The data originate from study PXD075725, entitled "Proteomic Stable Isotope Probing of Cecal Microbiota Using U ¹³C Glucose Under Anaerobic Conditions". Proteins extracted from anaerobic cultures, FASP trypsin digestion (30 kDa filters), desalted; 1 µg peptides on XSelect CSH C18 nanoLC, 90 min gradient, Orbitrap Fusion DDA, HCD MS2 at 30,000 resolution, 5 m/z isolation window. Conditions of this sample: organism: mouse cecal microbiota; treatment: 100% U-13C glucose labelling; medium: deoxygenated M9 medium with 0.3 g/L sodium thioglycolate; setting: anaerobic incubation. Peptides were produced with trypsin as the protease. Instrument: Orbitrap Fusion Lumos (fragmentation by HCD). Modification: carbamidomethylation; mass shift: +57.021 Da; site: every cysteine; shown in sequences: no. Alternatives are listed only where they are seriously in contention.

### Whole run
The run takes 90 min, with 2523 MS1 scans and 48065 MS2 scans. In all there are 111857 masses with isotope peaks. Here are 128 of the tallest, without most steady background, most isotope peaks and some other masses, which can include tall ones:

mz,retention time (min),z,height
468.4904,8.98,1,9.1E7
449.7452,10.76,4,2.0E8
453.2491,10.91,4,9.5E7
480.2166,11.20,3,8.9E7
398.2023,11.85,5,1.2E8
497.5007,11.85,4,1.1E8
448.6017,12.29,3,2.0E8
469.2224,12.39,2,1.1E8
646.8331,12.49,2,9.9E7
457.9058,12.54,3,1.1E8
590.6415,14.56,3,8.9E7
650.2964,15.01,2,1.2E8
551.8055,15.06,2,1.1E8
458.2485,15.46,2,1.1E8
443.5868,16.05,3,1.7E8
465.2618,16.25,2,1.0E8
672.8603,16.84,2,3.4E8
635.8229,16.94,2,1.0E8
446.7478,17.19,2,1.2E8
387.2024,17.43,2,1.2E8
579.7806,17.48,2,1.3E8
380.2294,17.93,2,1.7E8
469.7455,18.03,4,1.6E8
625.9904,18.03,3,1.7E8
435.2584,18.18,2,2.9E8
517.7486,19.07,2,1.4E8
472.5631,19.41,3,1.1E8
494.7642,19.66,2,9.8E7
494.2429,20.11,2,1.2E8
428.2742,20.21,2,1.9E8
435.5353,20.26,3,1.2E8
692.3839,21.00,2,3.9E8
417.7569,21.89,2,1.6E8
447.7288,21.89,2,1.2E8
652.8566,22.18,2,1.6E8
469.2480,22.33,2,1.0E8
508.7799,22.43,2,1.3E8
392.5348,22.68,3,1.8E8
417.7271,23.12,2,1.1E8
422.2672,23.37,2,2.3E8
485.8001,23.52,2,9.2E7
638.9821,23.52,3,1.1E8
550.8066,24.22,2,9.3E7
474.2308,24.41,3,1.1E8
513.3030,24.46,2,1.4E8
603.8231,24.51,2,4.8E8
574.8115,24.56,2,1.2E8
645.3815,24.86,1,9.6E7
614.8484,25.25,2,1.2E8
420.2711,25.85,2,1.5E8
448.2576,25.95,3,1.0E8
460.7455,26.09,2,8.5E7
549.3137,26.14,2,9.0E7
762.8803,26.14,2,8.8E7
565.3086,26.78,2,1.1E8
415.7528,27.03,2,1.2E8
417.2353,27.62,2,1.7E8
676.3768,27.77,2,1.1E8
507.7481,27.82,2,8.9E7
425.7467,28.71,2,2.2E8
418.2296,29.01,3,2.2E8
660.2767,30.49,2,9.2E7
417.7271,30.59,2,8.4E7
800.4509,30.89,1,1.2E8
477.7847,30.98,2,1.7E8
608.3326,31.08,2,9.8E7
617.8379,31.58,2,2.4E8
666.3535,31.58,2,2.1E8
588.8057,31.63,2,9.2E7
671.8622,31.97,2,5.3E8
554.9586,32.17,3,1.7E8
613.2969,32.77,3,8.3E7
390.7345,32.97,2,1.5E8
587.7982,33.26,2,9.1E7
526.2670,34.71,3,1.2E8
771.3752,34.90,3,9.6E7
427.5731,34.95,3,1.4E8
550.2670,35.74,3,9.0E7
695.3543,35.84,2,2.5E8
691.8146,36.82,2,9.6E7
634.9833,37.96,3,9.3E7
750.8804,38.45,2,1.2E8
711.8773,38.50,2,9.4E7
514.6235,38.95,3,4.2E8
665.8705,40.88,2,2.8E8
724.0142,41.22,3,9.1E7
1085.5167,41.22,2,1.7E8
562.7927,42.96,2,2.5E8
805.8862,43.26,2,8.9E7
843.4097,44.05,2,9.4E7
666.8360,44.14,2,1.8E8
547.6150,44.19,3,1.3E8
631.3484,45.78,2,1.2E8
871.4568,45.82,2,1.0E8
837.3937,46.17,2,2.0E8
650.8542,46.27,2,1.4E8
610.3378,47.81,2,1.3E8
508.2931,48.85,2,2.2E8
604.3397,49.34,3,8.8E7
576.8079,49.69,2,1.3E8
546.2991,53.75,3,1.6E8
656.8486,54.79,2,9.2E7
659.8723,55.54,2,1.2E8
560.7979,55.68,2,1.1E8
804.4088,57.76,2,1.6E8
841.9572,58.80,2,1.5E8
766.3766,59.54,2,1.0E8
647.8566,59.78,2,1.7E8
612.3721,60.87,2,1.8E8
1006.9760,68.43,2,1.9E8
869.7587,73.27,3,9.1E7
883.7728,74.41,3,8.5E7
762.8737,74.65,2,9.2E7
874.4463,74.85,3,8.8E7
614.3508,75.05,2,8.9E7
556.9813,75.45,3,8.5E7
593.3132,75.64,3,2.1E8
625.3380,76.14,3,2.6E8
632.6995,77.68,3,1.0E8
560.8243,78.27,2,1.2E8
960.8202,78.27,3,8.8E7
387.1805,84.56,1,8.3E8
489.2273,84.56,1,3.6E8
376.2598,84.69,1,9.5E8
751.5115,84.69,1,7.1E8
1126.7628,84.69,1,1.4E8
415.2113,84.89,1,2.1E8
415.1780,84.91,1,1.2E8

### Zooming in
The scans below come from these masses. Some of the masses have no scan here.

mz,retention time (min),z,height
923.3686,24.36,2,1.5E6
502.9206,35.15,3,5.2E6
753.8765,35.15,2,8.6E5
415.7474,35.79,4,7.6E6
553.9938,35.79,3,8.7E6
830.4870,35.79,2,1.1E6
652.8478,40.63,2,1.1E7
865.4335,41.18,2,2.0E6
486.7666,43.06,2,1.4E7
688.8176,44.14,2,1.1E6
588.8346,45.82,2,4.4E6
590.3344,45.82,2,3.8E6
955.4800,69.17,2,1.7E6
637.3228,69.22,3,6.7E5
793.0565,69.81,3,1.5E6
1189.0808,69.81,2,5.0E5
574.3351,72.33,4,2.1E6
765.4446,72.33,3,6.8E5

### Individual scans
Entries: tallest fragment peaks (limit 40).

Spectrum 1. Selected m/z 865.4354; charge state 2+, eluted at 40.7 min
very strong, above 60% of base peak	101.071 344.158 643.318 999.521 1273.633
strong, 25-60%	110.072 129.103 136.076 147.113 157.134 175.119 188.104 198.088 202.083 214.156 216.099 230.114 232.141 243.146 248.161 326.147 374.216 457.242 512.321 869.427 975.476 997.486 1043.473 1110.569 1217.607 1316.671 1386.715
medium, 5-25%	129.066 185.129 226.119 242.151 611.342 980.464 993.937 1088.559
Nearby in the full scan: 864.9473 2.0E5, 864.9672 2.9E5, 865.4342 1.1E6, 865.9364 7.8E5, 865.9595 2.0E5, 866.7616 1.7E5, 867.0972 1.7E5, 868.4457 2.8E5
Peak annotations:
| m/z | ion |
|---|---|
| 147.113 | y1 +K |
| 248.161 | y2 +T |
| 611.342 | y5 +TYV |
| 869.427 | y7 +EE |
| 997.486 | y8 +Q |
| 1110.569 | y9 +I |
| 1273.633 | y10 +Y |
| 1386.715 | y11 +I |
| 216.099 | b2 +NT |
| 344.158 | b3 +Q |
| 457.242 | b4 +I |
| 129.103 | y1-18 |
| 980.464 | y8-17 |
| 198.088 | b2-18 |
| 326.147 | b3-18 |
| 188.104 | a2 |
| 214.156 | QI-28 internal |
| 230.114 | TQ internal |
| 242.151 | QI internal |
| 101.071 | immonium Q |
| 136.076 | immonium Y |
Best hit: NTQIYIQEETYVTK, firm

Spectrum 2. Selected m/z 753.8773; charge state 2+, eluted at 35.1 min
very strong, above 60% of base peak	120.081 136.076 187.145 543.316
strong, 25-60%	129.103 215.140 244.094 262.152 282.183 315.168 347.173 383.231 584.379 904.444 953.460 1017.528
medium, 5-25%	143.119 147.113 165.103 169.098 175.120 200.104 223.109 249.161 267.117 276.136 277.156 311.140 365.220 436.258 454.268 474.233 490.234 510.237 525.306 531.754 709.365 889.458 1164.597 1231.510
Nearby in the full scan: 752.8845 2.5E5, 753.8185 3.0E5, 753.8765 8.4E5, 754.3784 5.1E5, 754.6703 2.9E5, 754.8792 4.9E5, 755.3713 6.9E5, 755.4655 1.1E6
Peak annotations:
| m/z | ion |
|---|---|
| 147.113 | y1 +K |
| 525.306 | y4 +SYK |
| 904.444 | y7 +TYD |
| 1017.528 | y8 +L |
| 1164.597 | y9 +F |
| 244.094 | b3 +AGD |
| 490.234 | b5 +VF |
| 129.103 | y1-18 |
| 120.081 | immonium F |
| 136.076 | immonium Y |
Best hit: AGDVFLTYDSYKK, firm

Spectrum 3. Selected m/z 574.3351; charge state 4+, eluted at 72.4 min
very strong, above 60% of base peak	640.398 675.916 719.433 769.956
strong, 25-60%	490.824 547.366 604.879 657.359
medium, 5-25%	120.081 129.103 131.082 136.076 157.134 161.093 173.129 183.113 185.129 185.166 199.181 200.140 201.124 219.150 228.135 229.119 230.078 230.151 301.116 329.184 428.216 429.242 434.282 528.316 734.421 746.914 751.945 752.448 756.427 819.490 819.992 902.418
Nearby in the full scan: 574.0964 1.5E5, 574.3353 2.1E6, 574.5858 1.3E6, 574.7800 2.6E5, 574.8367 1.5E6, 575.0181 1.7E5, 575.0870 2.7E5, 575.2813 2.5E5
Peak annotations:
| m/z | ion |
|---|---|
| 434.282 | y8^2+ |
| 490.824 | y9^2+ +L |
| 547.366 | y10^2+ +I |
| 604.879 | y11^2+ +D |
| 640.398 | y12^2+ +A |
| 675.916 | y13^2+ +A |
| 719.433 | y14^2+ +S |
| 769.956 | y15^2+ +T |
| 819.490 | y16^2+ +V |
| 230.151 | b2 +TK |
| 528.316 | b5 +NLA |
| 657.359 | b6 +E |
| 329.184 | b6^2+ |
| 756.427 | b7 +V |
| 429.242 | b8^2+ +T |
| 157.134 | LA-28 internal |
| 173.129 | VT-28 internal |
| 183.113 | VT-18 internal |
| 185.129 | LA internal |
| 200.140 | NL-28 internal |
| 201.124 | VT internal |
| 228.135 | NL internal |
| 229.119 | EV internal |
| 428.216 | NLAE internal |
| 819.992 | y16^2+ iso1 |
Best hit: TKNLAEVTSAADILVVAIGRPR, firm

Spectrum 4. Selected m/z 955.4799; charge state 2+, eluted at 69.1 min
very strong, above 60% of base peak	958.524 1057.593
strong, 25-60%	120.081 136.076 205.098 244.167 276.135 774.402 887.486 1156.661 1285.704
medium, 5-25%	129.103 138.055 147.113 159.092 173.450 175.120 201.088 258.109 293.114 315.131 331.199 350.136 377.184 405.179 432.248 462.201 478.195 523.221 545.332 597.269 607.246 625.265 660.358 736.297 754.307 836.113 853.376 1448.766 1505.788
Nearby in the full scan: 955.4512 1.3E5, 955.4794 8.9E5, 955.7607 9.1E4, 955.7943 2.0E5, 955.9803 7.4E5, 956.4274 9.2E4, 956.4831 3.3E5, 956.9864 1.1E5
Peak annotations:
| m/z | ion |
|---|---|
| 147.113 | y1 +K |
| 244.167 | y2 +P |
| 331.199 | y3 +S |
| 432.248 | y4 +T |
| 545.332 | y5 +L |
| 660.358 | y6 +D |
| 774.402 | y7 +N |
| 887.486 | y8 +I |
| 958.524 | y9 +A |
| 1057.593 | y10 +V |
| 1156.661 | y11 +V |
| 1285.704 | y12 +E |
| 1448.766 | y13 +Y |
| 1505.788 | y14 +G |
| 205.098 | b2 +FG |
| 276.135 | b3 +A |
| 405.179 | b4 +E |
| 462.201 | b5 +G |
| 625.265 | b6 +Y |
| 754.307 | b7 +E |
| 853.376 | b8 +V |
| 129.103 | y1-18 |
| 736.297 | b7-18 |
| 377.184 | a4 |
| 597.269 | a6 |
| 201.088 | AE internal |
| 258.109 | GAE internal |
| 293.114 | YE internal |
| 315.131 | GAEG internal |
| 350.136 | EGY internal |
| 120.081 | immonium F |
| 136.076 | immonium Y |
Best hit: FGAEGYEVVAINDLTSPK, firm

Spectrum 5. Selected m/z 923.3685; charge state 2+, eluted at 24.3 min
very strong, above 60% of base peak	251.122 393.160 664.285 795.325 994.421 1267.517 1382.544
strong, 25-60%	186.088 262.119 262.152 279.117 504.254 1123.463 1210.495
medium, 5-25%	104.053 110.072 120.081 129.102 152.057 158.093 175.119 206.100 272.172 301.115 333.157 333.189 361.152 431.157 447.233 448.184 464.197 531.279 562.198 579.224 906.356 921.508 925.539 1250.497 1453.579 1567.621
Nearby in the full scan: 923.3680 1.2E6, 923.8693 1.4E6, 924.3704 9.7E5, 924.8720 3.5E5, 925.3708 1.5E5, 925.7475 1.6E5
Peak annotations:
| m/z | ion |
|---|---|
| 175.119 | y1 +R |
| 262.152 | y2 +S |
| 333.189 | y3 +A |
| 447.233 | y4 +N |
| 504.254 | y5 +G |
| 664.285 | y6 +C |
| 795.325 | y7 +M |
| 994.421 | y9 +AQ |
| 1123.463 | y10 +E |
| 1210.495 | y11 +S |
| 1267.517 | y12 +G |
| 1382.544 | y13 +D |
| 1453.579 | y14 +A |
| 1567.621 | y15 +N |
| 279.117 | b2 +MF |
| 393.160 | b3 +N |
| 464.197 | b4 +A |
| 579.224 | b5 +D |
| 158.093 | y1-17 |
| 906.356 | y8-17 |
| 1250.497 | y12-17 |
| 562.198 | b5-17 |
| 251.122 | a2 |
| 186.088 | NA internal |
| 262.119 | FN internal |
| 301.115 | NAD internal |
| 333.157 | FNA internal |
| 448.184 | FNAD internal |
| 104.053 | immonium M |
| 120.081 | immonium F |
Best hit: MFNADGSEAQMCGNASR, firm

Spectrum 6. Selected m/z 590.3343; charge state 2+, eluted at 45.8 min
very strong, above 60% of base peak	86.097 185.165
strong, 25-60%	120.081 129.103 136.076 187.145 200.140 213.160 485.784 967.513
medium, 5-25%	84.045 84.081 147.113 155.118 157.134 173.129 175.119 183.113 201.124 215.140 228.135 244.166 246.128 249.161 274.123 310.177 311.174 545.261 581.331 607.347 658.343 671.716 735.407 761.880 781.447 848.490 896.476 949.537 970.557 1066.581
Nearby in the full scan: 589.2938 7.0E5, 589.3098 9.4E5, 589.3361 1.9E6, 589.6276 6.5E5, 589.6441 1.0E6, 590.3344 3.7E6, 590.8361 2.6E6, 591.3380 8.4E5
Peak annotations:
| m/z | ion |
|---|---|
| 147.113 | y1 +K |
| 244.166 | y2 +P |
| 607.347 | y5 +YSL |
| 735.407 | y6 +Q |
| 848.490 | y7 +L |
| 949.537 | y8 +T |
| 228.135 | b2 +NL |
| 129.103 | y1-18 |
| 311.174 | b3-18 |
| 200.140 | a2 |
| 84.045 | immonium Q-17 |
| 84.081 | immonium K-17 |
| 86.097 | immonium L/I |
| 136.076 | immonium Y |
Best hit: NLTLQYSLPK picked at isotope +3, good

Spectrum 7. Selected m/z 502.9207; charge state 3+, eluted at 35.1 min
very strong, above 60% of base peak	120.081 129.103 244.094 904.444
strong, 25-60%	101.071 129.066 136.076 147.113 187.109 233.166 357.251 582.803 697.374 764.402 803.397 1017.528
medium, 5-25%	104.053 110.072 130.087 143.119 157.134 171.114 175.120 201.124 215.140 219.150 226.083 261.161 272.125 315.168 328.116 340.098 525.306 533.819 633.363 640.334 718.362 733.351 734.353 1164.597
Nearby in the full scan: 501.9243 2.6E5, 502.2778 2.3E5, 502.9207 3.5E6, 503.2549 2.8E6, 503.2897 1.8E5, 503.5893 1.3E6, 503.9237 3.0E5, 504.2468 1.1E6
Same neutral mass as scan 2, at another charge and at about the same time. Recurring here: scan 2's b3, y1, y4, y7, y8 and y9.
Peak annotations:
| m/z | ion |
|---|---|
| 147.113 | y1 +K |
| 525.306 | y4 +SYK |
| 640.334 | y5 +D |
| 803.397 | y6 +Y |
| 904.444 | y7 +T |
| 1017.528 | y8 +L |
| 1164.597 | y9 +F |
| 582.803 | y9^2+ |
| 718.362 | y12^2+ +GDV |
| 129.066 | b2 +AG |
| 244.094 | b3 +D |
| 129.103 | y1-18 |
| 130.087 | y1-17 |
| 226.083 | b3-18 |
| 101.071 | a2 |
| 215.140 | LT internal |
| 233.166 | FL-28 internal |
| 261.161 | FL internal |
| 272.125 | GDV internal |
| 120.081 | immonium F |
| 136.076 | immonium Y |
Best hit: AGDVFLTYDSYKK, firm

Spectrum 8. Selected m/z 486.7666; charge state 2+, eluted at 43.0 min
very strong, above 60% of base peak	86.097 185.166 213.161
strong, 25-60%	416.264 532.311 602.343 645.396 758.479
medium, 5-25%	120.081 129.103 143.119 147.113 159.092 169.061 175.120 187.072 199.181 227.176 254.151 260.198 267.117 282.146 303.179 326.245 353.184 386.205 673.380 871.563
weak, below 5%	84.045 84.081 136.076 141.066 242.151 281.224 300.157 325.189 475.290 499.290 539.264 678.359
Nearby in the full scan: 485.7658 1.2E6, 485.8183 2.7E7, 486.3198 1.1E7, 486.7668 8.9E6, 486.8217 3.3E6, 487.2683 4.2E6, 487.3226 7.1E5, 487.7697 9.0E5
Peak annotations:
| m/z | ion |
|---|---|
| 175.120 | y1 +R |
| 303.179 | y2 +Q |
| 416.264 | y3 +L |
| 602.343 | y4 +W |
| 673.380 | y5 +A |
| 187.072 | b2 +EG |
| 300.157 | b3 +L |
| 169.061 | b2-18 |
| 282.146 | b3-18 |
| 353.184 | b4-18 |
| 539.264 | b5-18 |
| 242.151 | GLA internal |
| 84.045 | immonium E-18 |
| 86.097 | immonium L/I |
| 159.092 | immonium W |
Best hit: EGLAWLQR, firm
Another precursor seems to contribute: VLLLGSGALK/2 at m/z 485.82, with y1 147.113, b2 213.161, y2 260.198, b3 326.245, y5 475.290, y6 532.311, y7 645.396, y8 758.479, y9 871.563

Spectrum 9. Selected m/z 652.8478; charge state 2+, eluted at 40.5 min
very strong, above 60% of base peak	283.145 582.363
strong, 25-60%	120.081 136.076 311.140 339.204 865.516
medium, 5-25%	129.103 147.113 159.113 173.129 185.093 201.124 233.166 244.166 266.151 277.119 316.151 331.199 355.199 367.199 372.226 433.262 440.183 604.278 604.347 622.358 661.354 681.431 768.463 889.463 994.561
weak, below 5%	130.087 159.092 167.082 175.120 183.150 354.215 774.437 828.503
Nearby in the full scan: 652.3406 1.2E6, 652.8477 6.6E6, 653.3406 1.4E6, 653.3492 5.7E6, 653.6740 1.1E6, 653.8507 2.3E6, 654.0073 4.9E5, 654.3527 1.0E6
Peak annotations:
| m/z | ion |
|---|---|
| 147.113 | y1 +K |
| 244.166 | y2 +P |
| 372.226 | y3 +Q |
| 582.363 | y5 +PI |
| 681.431 | y6 +V |
| 768.463 | y7 +S |
| 865.516 | y8 +P |
| 433.262 | y8^2+ |
| 994.561 | y9 +E |
| 311.140 | b2 +YF |
| 440.183 | b3 +E |
| 129.103 | y1-18 |
| 130.087 | y1-17 |
| 354.215 | y3-18 |
| 355.199 | y3-17 |
| 283.145 | a2 |
| 167.082 | PS-18 internal |
| 185.093 | PS internal |
| 277.119 | FE internal |
| 339.204 | PIQ internal |
| 622.358 | PSVPIQ internal |
| 120.081 | immonium F |
| 136.076 | immonium Y |
Best hit: YFEPSVPIQPK, firm

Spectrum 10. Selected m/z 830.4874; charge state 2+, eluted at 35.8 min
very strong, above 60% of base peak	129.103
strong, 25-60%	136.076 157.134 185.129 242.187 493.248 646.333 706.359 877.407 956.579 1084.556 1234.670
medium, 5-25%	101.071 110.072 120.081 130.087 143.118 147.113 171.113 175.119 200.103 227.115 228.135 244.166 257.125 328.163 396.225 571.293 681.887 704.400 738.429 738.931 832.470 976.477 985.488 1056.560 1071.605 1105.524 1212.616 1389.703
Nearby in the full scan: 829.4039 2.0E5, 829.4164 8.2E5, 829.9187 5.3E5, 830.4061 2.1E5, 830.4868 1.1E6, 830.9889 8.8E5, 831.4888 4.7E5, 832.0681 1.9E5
Peak annotations:
| m/z | ion |
|---|---|
| 147.113 | y1 +K |
| 956.579 | y9 |
| 1071.605 | y10 +D |
| 1234.670 | y11 +Y |
| 681.887 | y12^2+ +K |
| 738.429 | y13^2+ +L |
| 185.129 | b2 +IA |
| 704.400 | b6 |
| 129.103 | y1-18 |
| 130.087 | y1-17 |
| 242.187 | y2-18 |
| 157.134 | a2 |
| 136.076 | immonium Y |
| 738.931 | y13^2+ iso1 |
Best hit: IALKYDPVDKVSAIK, good

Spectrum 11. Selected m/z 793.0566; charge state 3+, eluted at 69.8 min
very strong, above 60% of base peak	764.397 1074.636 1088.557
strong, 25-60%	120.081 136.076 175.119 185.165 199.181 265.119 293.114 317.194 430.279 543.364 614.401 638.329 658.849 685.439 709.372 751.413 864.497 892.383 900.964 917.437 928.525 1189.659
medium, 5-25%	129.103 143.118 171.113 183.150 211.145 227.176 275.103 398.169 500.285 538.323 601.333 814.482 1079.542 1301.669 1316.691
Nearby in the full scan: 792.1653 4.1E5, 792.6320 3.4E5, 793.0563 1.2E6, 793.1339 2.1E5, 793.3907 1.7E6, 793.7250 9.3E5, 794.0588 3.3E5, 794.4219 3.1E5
Peak annotations:
| m/z | ion |
|---|---|
| 175.119 | y1 +R |
| 317.194 | y3 +AA |
| 430.279 | y4 +I |
| 543.364 | y5 +L |
| 614.401 | y6 +A |
| 685.439 | y7 +A |
| 814.482 | y8 +E |
| 928.525 | y9 +N |
| 1088.557 | y10 +C |
| 1301.669 | y12 +NV |
| 892.383 | b9 |
| 398.169 | b4-17 |
| 120.081 | immonium F |
Best hit: QTQGFSGADIANVCNEAALIAAR, firm

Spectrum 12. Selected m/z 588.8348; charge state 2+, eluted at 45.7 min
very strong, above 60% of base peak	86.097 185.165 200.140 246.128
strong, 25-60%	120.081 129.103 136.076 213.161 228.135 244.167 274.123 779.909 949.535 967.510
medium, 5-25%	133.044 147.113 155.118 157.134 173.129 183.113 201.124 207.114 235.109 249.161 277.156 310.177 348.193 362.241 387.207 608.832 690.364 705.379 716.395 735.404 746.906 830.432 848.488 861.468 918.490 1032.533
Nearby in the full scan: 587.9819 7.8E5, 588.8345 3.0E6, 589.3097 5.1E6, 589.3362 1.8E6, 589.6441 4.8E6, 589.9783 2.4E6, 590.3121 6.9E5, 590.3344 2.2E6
Peak annotations:
| m/z | ion |
|---|---|
| 147.113 | y1 +K |
| 244.167 | y2 +P |
| 735.404 | y6 |
| 848.488 | y7 +L |
| 949.535 | y8 +T |
| 228.135 | b2 +NL |
| 129.103 | y1-18 |
| 200.140 | a2 |
| 86.097 | immonium L/I |
| 136.076 | immonium Y |
Best hit: NLTLQYSLPK, firm

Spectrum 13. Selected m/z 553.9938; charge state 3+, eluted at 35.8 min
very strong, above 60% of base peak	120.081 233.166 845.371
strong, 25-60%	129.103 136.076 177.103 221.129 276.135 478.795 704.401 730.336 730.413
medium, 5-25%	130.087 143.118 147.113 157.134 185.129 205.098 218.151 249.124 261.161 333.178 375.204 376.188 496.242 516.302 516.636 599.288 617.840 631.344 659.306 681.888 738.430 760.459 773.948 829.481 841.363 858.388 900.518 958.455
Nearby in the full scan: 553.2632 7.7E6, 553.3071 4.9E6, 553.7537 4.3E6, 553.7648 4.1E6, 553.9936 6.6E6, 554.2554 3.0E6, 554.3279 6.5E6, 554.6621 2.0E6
The same neutral mass as scan 10, at another charge and at about the same time. The peaks in common include that scan's b2, b6, y1, y12^2+ and y13^2+.
Peak annotations:
| m/z | ion |
|---|---|
| 147.113 | y1 +K |
| 760.459 | y7 |
| 478.795 | y9^2+ +PV |
| 617.840 | y11^2+ +YD |
| 681.888 | y12^2+ +K |
| 738.430 | y13^2+ +L |
| 773.948 | y14^2+ +A |
| 516.302 | y14^3+ |
| 185.129 | b2 +IA |
| 704.401 | b6 |
| 900.518 | b8 +PV |
| 129.103 | y1-18 |
| 130.087 | y1-17 |
| 157.134 | a2 |
| 136.076 | immonium Y |
| 516.636 | y14^3+ iso1 |
Best hit: IALKYDPVDKVSAIK, firm
Another precursor seems to contribute: FLDAYYDAK/2 at m/z 553.26, with y2 218.151, b2 261.161, y3 333.178, b3 376.188, y4 496.242, y5 659.306, y7 845.371, y8 958.455

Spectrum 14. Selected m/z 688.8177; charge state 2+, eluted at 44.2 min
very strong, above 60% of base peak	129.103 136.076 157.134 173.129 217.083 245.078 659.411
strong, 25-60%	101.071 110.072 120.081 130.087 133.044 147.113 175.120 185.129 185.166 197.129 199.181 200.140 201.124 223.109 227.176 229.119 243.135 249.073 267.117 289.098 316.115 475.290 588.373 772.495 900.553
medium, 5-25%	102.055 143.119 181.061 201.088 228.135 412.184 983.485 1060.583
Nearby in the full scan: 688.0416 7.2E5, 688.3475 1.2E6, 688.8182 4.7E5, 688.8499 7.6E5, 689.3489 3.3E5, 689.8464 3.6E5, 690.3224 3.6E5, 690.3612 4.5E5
Peak annotations: -
Best hit: none found

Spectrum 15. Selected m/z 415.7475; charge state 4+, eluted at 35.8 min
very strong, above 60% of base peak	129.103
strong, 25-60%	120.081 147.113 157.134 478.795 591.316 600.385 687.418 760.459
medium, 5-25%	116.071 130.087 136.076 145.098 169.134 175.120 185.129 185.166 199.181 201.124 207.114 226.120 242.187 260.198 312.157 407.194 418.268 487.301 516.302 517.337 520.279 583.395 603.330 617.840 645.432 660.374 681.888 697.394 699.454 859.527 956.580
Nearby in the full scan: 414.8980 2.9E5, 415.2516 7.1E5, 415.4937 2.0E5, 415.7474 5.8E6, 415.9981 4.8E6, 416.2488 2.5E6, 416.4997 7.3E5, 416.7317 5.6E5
The same neutral mass as scan 10, at another charge and at about the same time. Recurring here: that scan's b2, y1, y9 and y12^2+.
Peak annotations:
| m/z | ion |
|---|---|
| 147.113 | y1 +K |
| 260.198 | y2 +I |
| 418.268 | y4 +SA |
| 517.337 | y5 +V |
| 645.432 | y6 +K |
| 760.459 | y7 +D |
| 859.527 | y8 +V |
| 956.580 | y9 +P |
| 478.795 | y9^2+ |
| 617.840 | y11^2+ +YD |
| 681.888 | y12^2+ +K |
| 516.302 | y14^3+ +AL |
| 185.129 | b2 +IA |
| 129.103 | y1-18 |
| 130.087 | y1-17 |
| 242.187 | y2-18 |
| 201.124 | y4-17^2+ |
| 157.134 | a2 |
| 312.157 | DPV internal |
| 407.194 | KYD internal |
| 520.279 | LKYD internal |
| 136.076 | immonium Y |
Best hit: IALKYDPVDKVSAIK, firm

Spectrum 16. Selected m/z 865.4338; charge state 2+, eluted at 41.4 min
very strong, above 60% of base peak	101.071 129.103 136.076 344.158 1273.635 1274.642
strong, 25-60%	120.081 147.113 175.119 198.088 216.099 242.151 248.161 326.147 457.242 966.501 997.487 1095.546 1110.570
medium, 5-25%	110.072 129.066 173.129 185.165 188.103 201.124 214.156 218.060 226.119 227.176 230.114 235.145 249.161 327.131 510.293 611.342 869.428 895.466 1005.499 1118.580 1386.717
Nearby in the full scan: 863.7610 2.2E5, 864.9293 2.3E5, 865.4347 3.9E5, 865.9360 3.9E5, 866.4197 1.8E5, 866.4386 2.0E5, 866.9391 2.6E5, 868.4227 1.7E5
The same precursor as scan 1. Shared peaks include that scan's y1, y2, y5, y7, y8, y9, y10 and y11.
Peak annotations:
| m/z | ion |
|---|---|
| 147.113 | y1 +K |
| 248.161 | y2 +T |
| 510.293 | y4 +YV |
| 611.342 | y5 +T |
| 869.428 | y7 +EE |
| 997.487 | y8 +Q |
| 1110.570 | y9 +I |
| 1273.635 | y10 +Y |
| 1386.717 | y11 +I |
| 216.099 | b2 +NT |
| 344.158 | b3 +Q |
| 457.242 | b4 +I |
| 129.103 | y1-18 |
| 198.088 | b2-18 |
| 326.147 | b3-18 |
| 327.131 | b3-17 |
| 188.103 | a2 |
| 173.129 | VT-28 internal |
| 201.124 | VT internal |
| 214.156 | QI-28 internal |
| 230.114 | TQ internal |
| 242.151 | QI internal |
| 101.071 | immonium Q |
| 136.076 | immonium Y |
| 1274.642 | y10 iso1 |
Best hit: NTQIYIQEETYVTK, firm

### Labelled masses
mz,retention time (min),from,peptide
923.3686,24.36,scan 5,MFNADGSEAQMCGNASR
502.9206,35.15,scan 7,AGDVFLTYDSYKK
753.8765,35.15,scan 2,AGDVFLTYDSYKK
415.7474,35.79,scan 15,IALKYDPVDKVSAIK
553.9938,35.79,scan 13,IALKYDPVDKVSAIK
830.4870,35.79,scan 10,IALKYDPVDKVSAIK
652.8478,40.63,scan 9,YFEPSVPIQPK
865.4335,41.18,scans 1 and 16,NTQIYIQEETYVTK
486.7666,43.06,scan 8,EGLAWLQR
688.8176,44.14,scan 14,unknown
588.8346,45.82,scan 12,NLTLQYSLPK
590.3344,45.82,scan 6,NLTLQYSLPK picked at isotope +3
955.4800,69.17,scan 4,FGAEGYEVVAINDLTSPK
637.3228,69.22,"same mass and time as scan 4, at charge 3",FGAEGYEVVAINDLTSPK
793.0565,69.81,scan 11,QTQGFSGADIANVCNEAALIAAR
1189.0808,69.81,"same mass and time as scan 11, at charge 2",QTQGFSGADIANVCNEAALIAAR
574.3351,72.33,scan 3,TKNLAEVTSAADILVVAIGRPR
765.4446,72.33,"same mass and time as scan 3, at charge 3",TKNLAEVTSAADILVVAIGRPR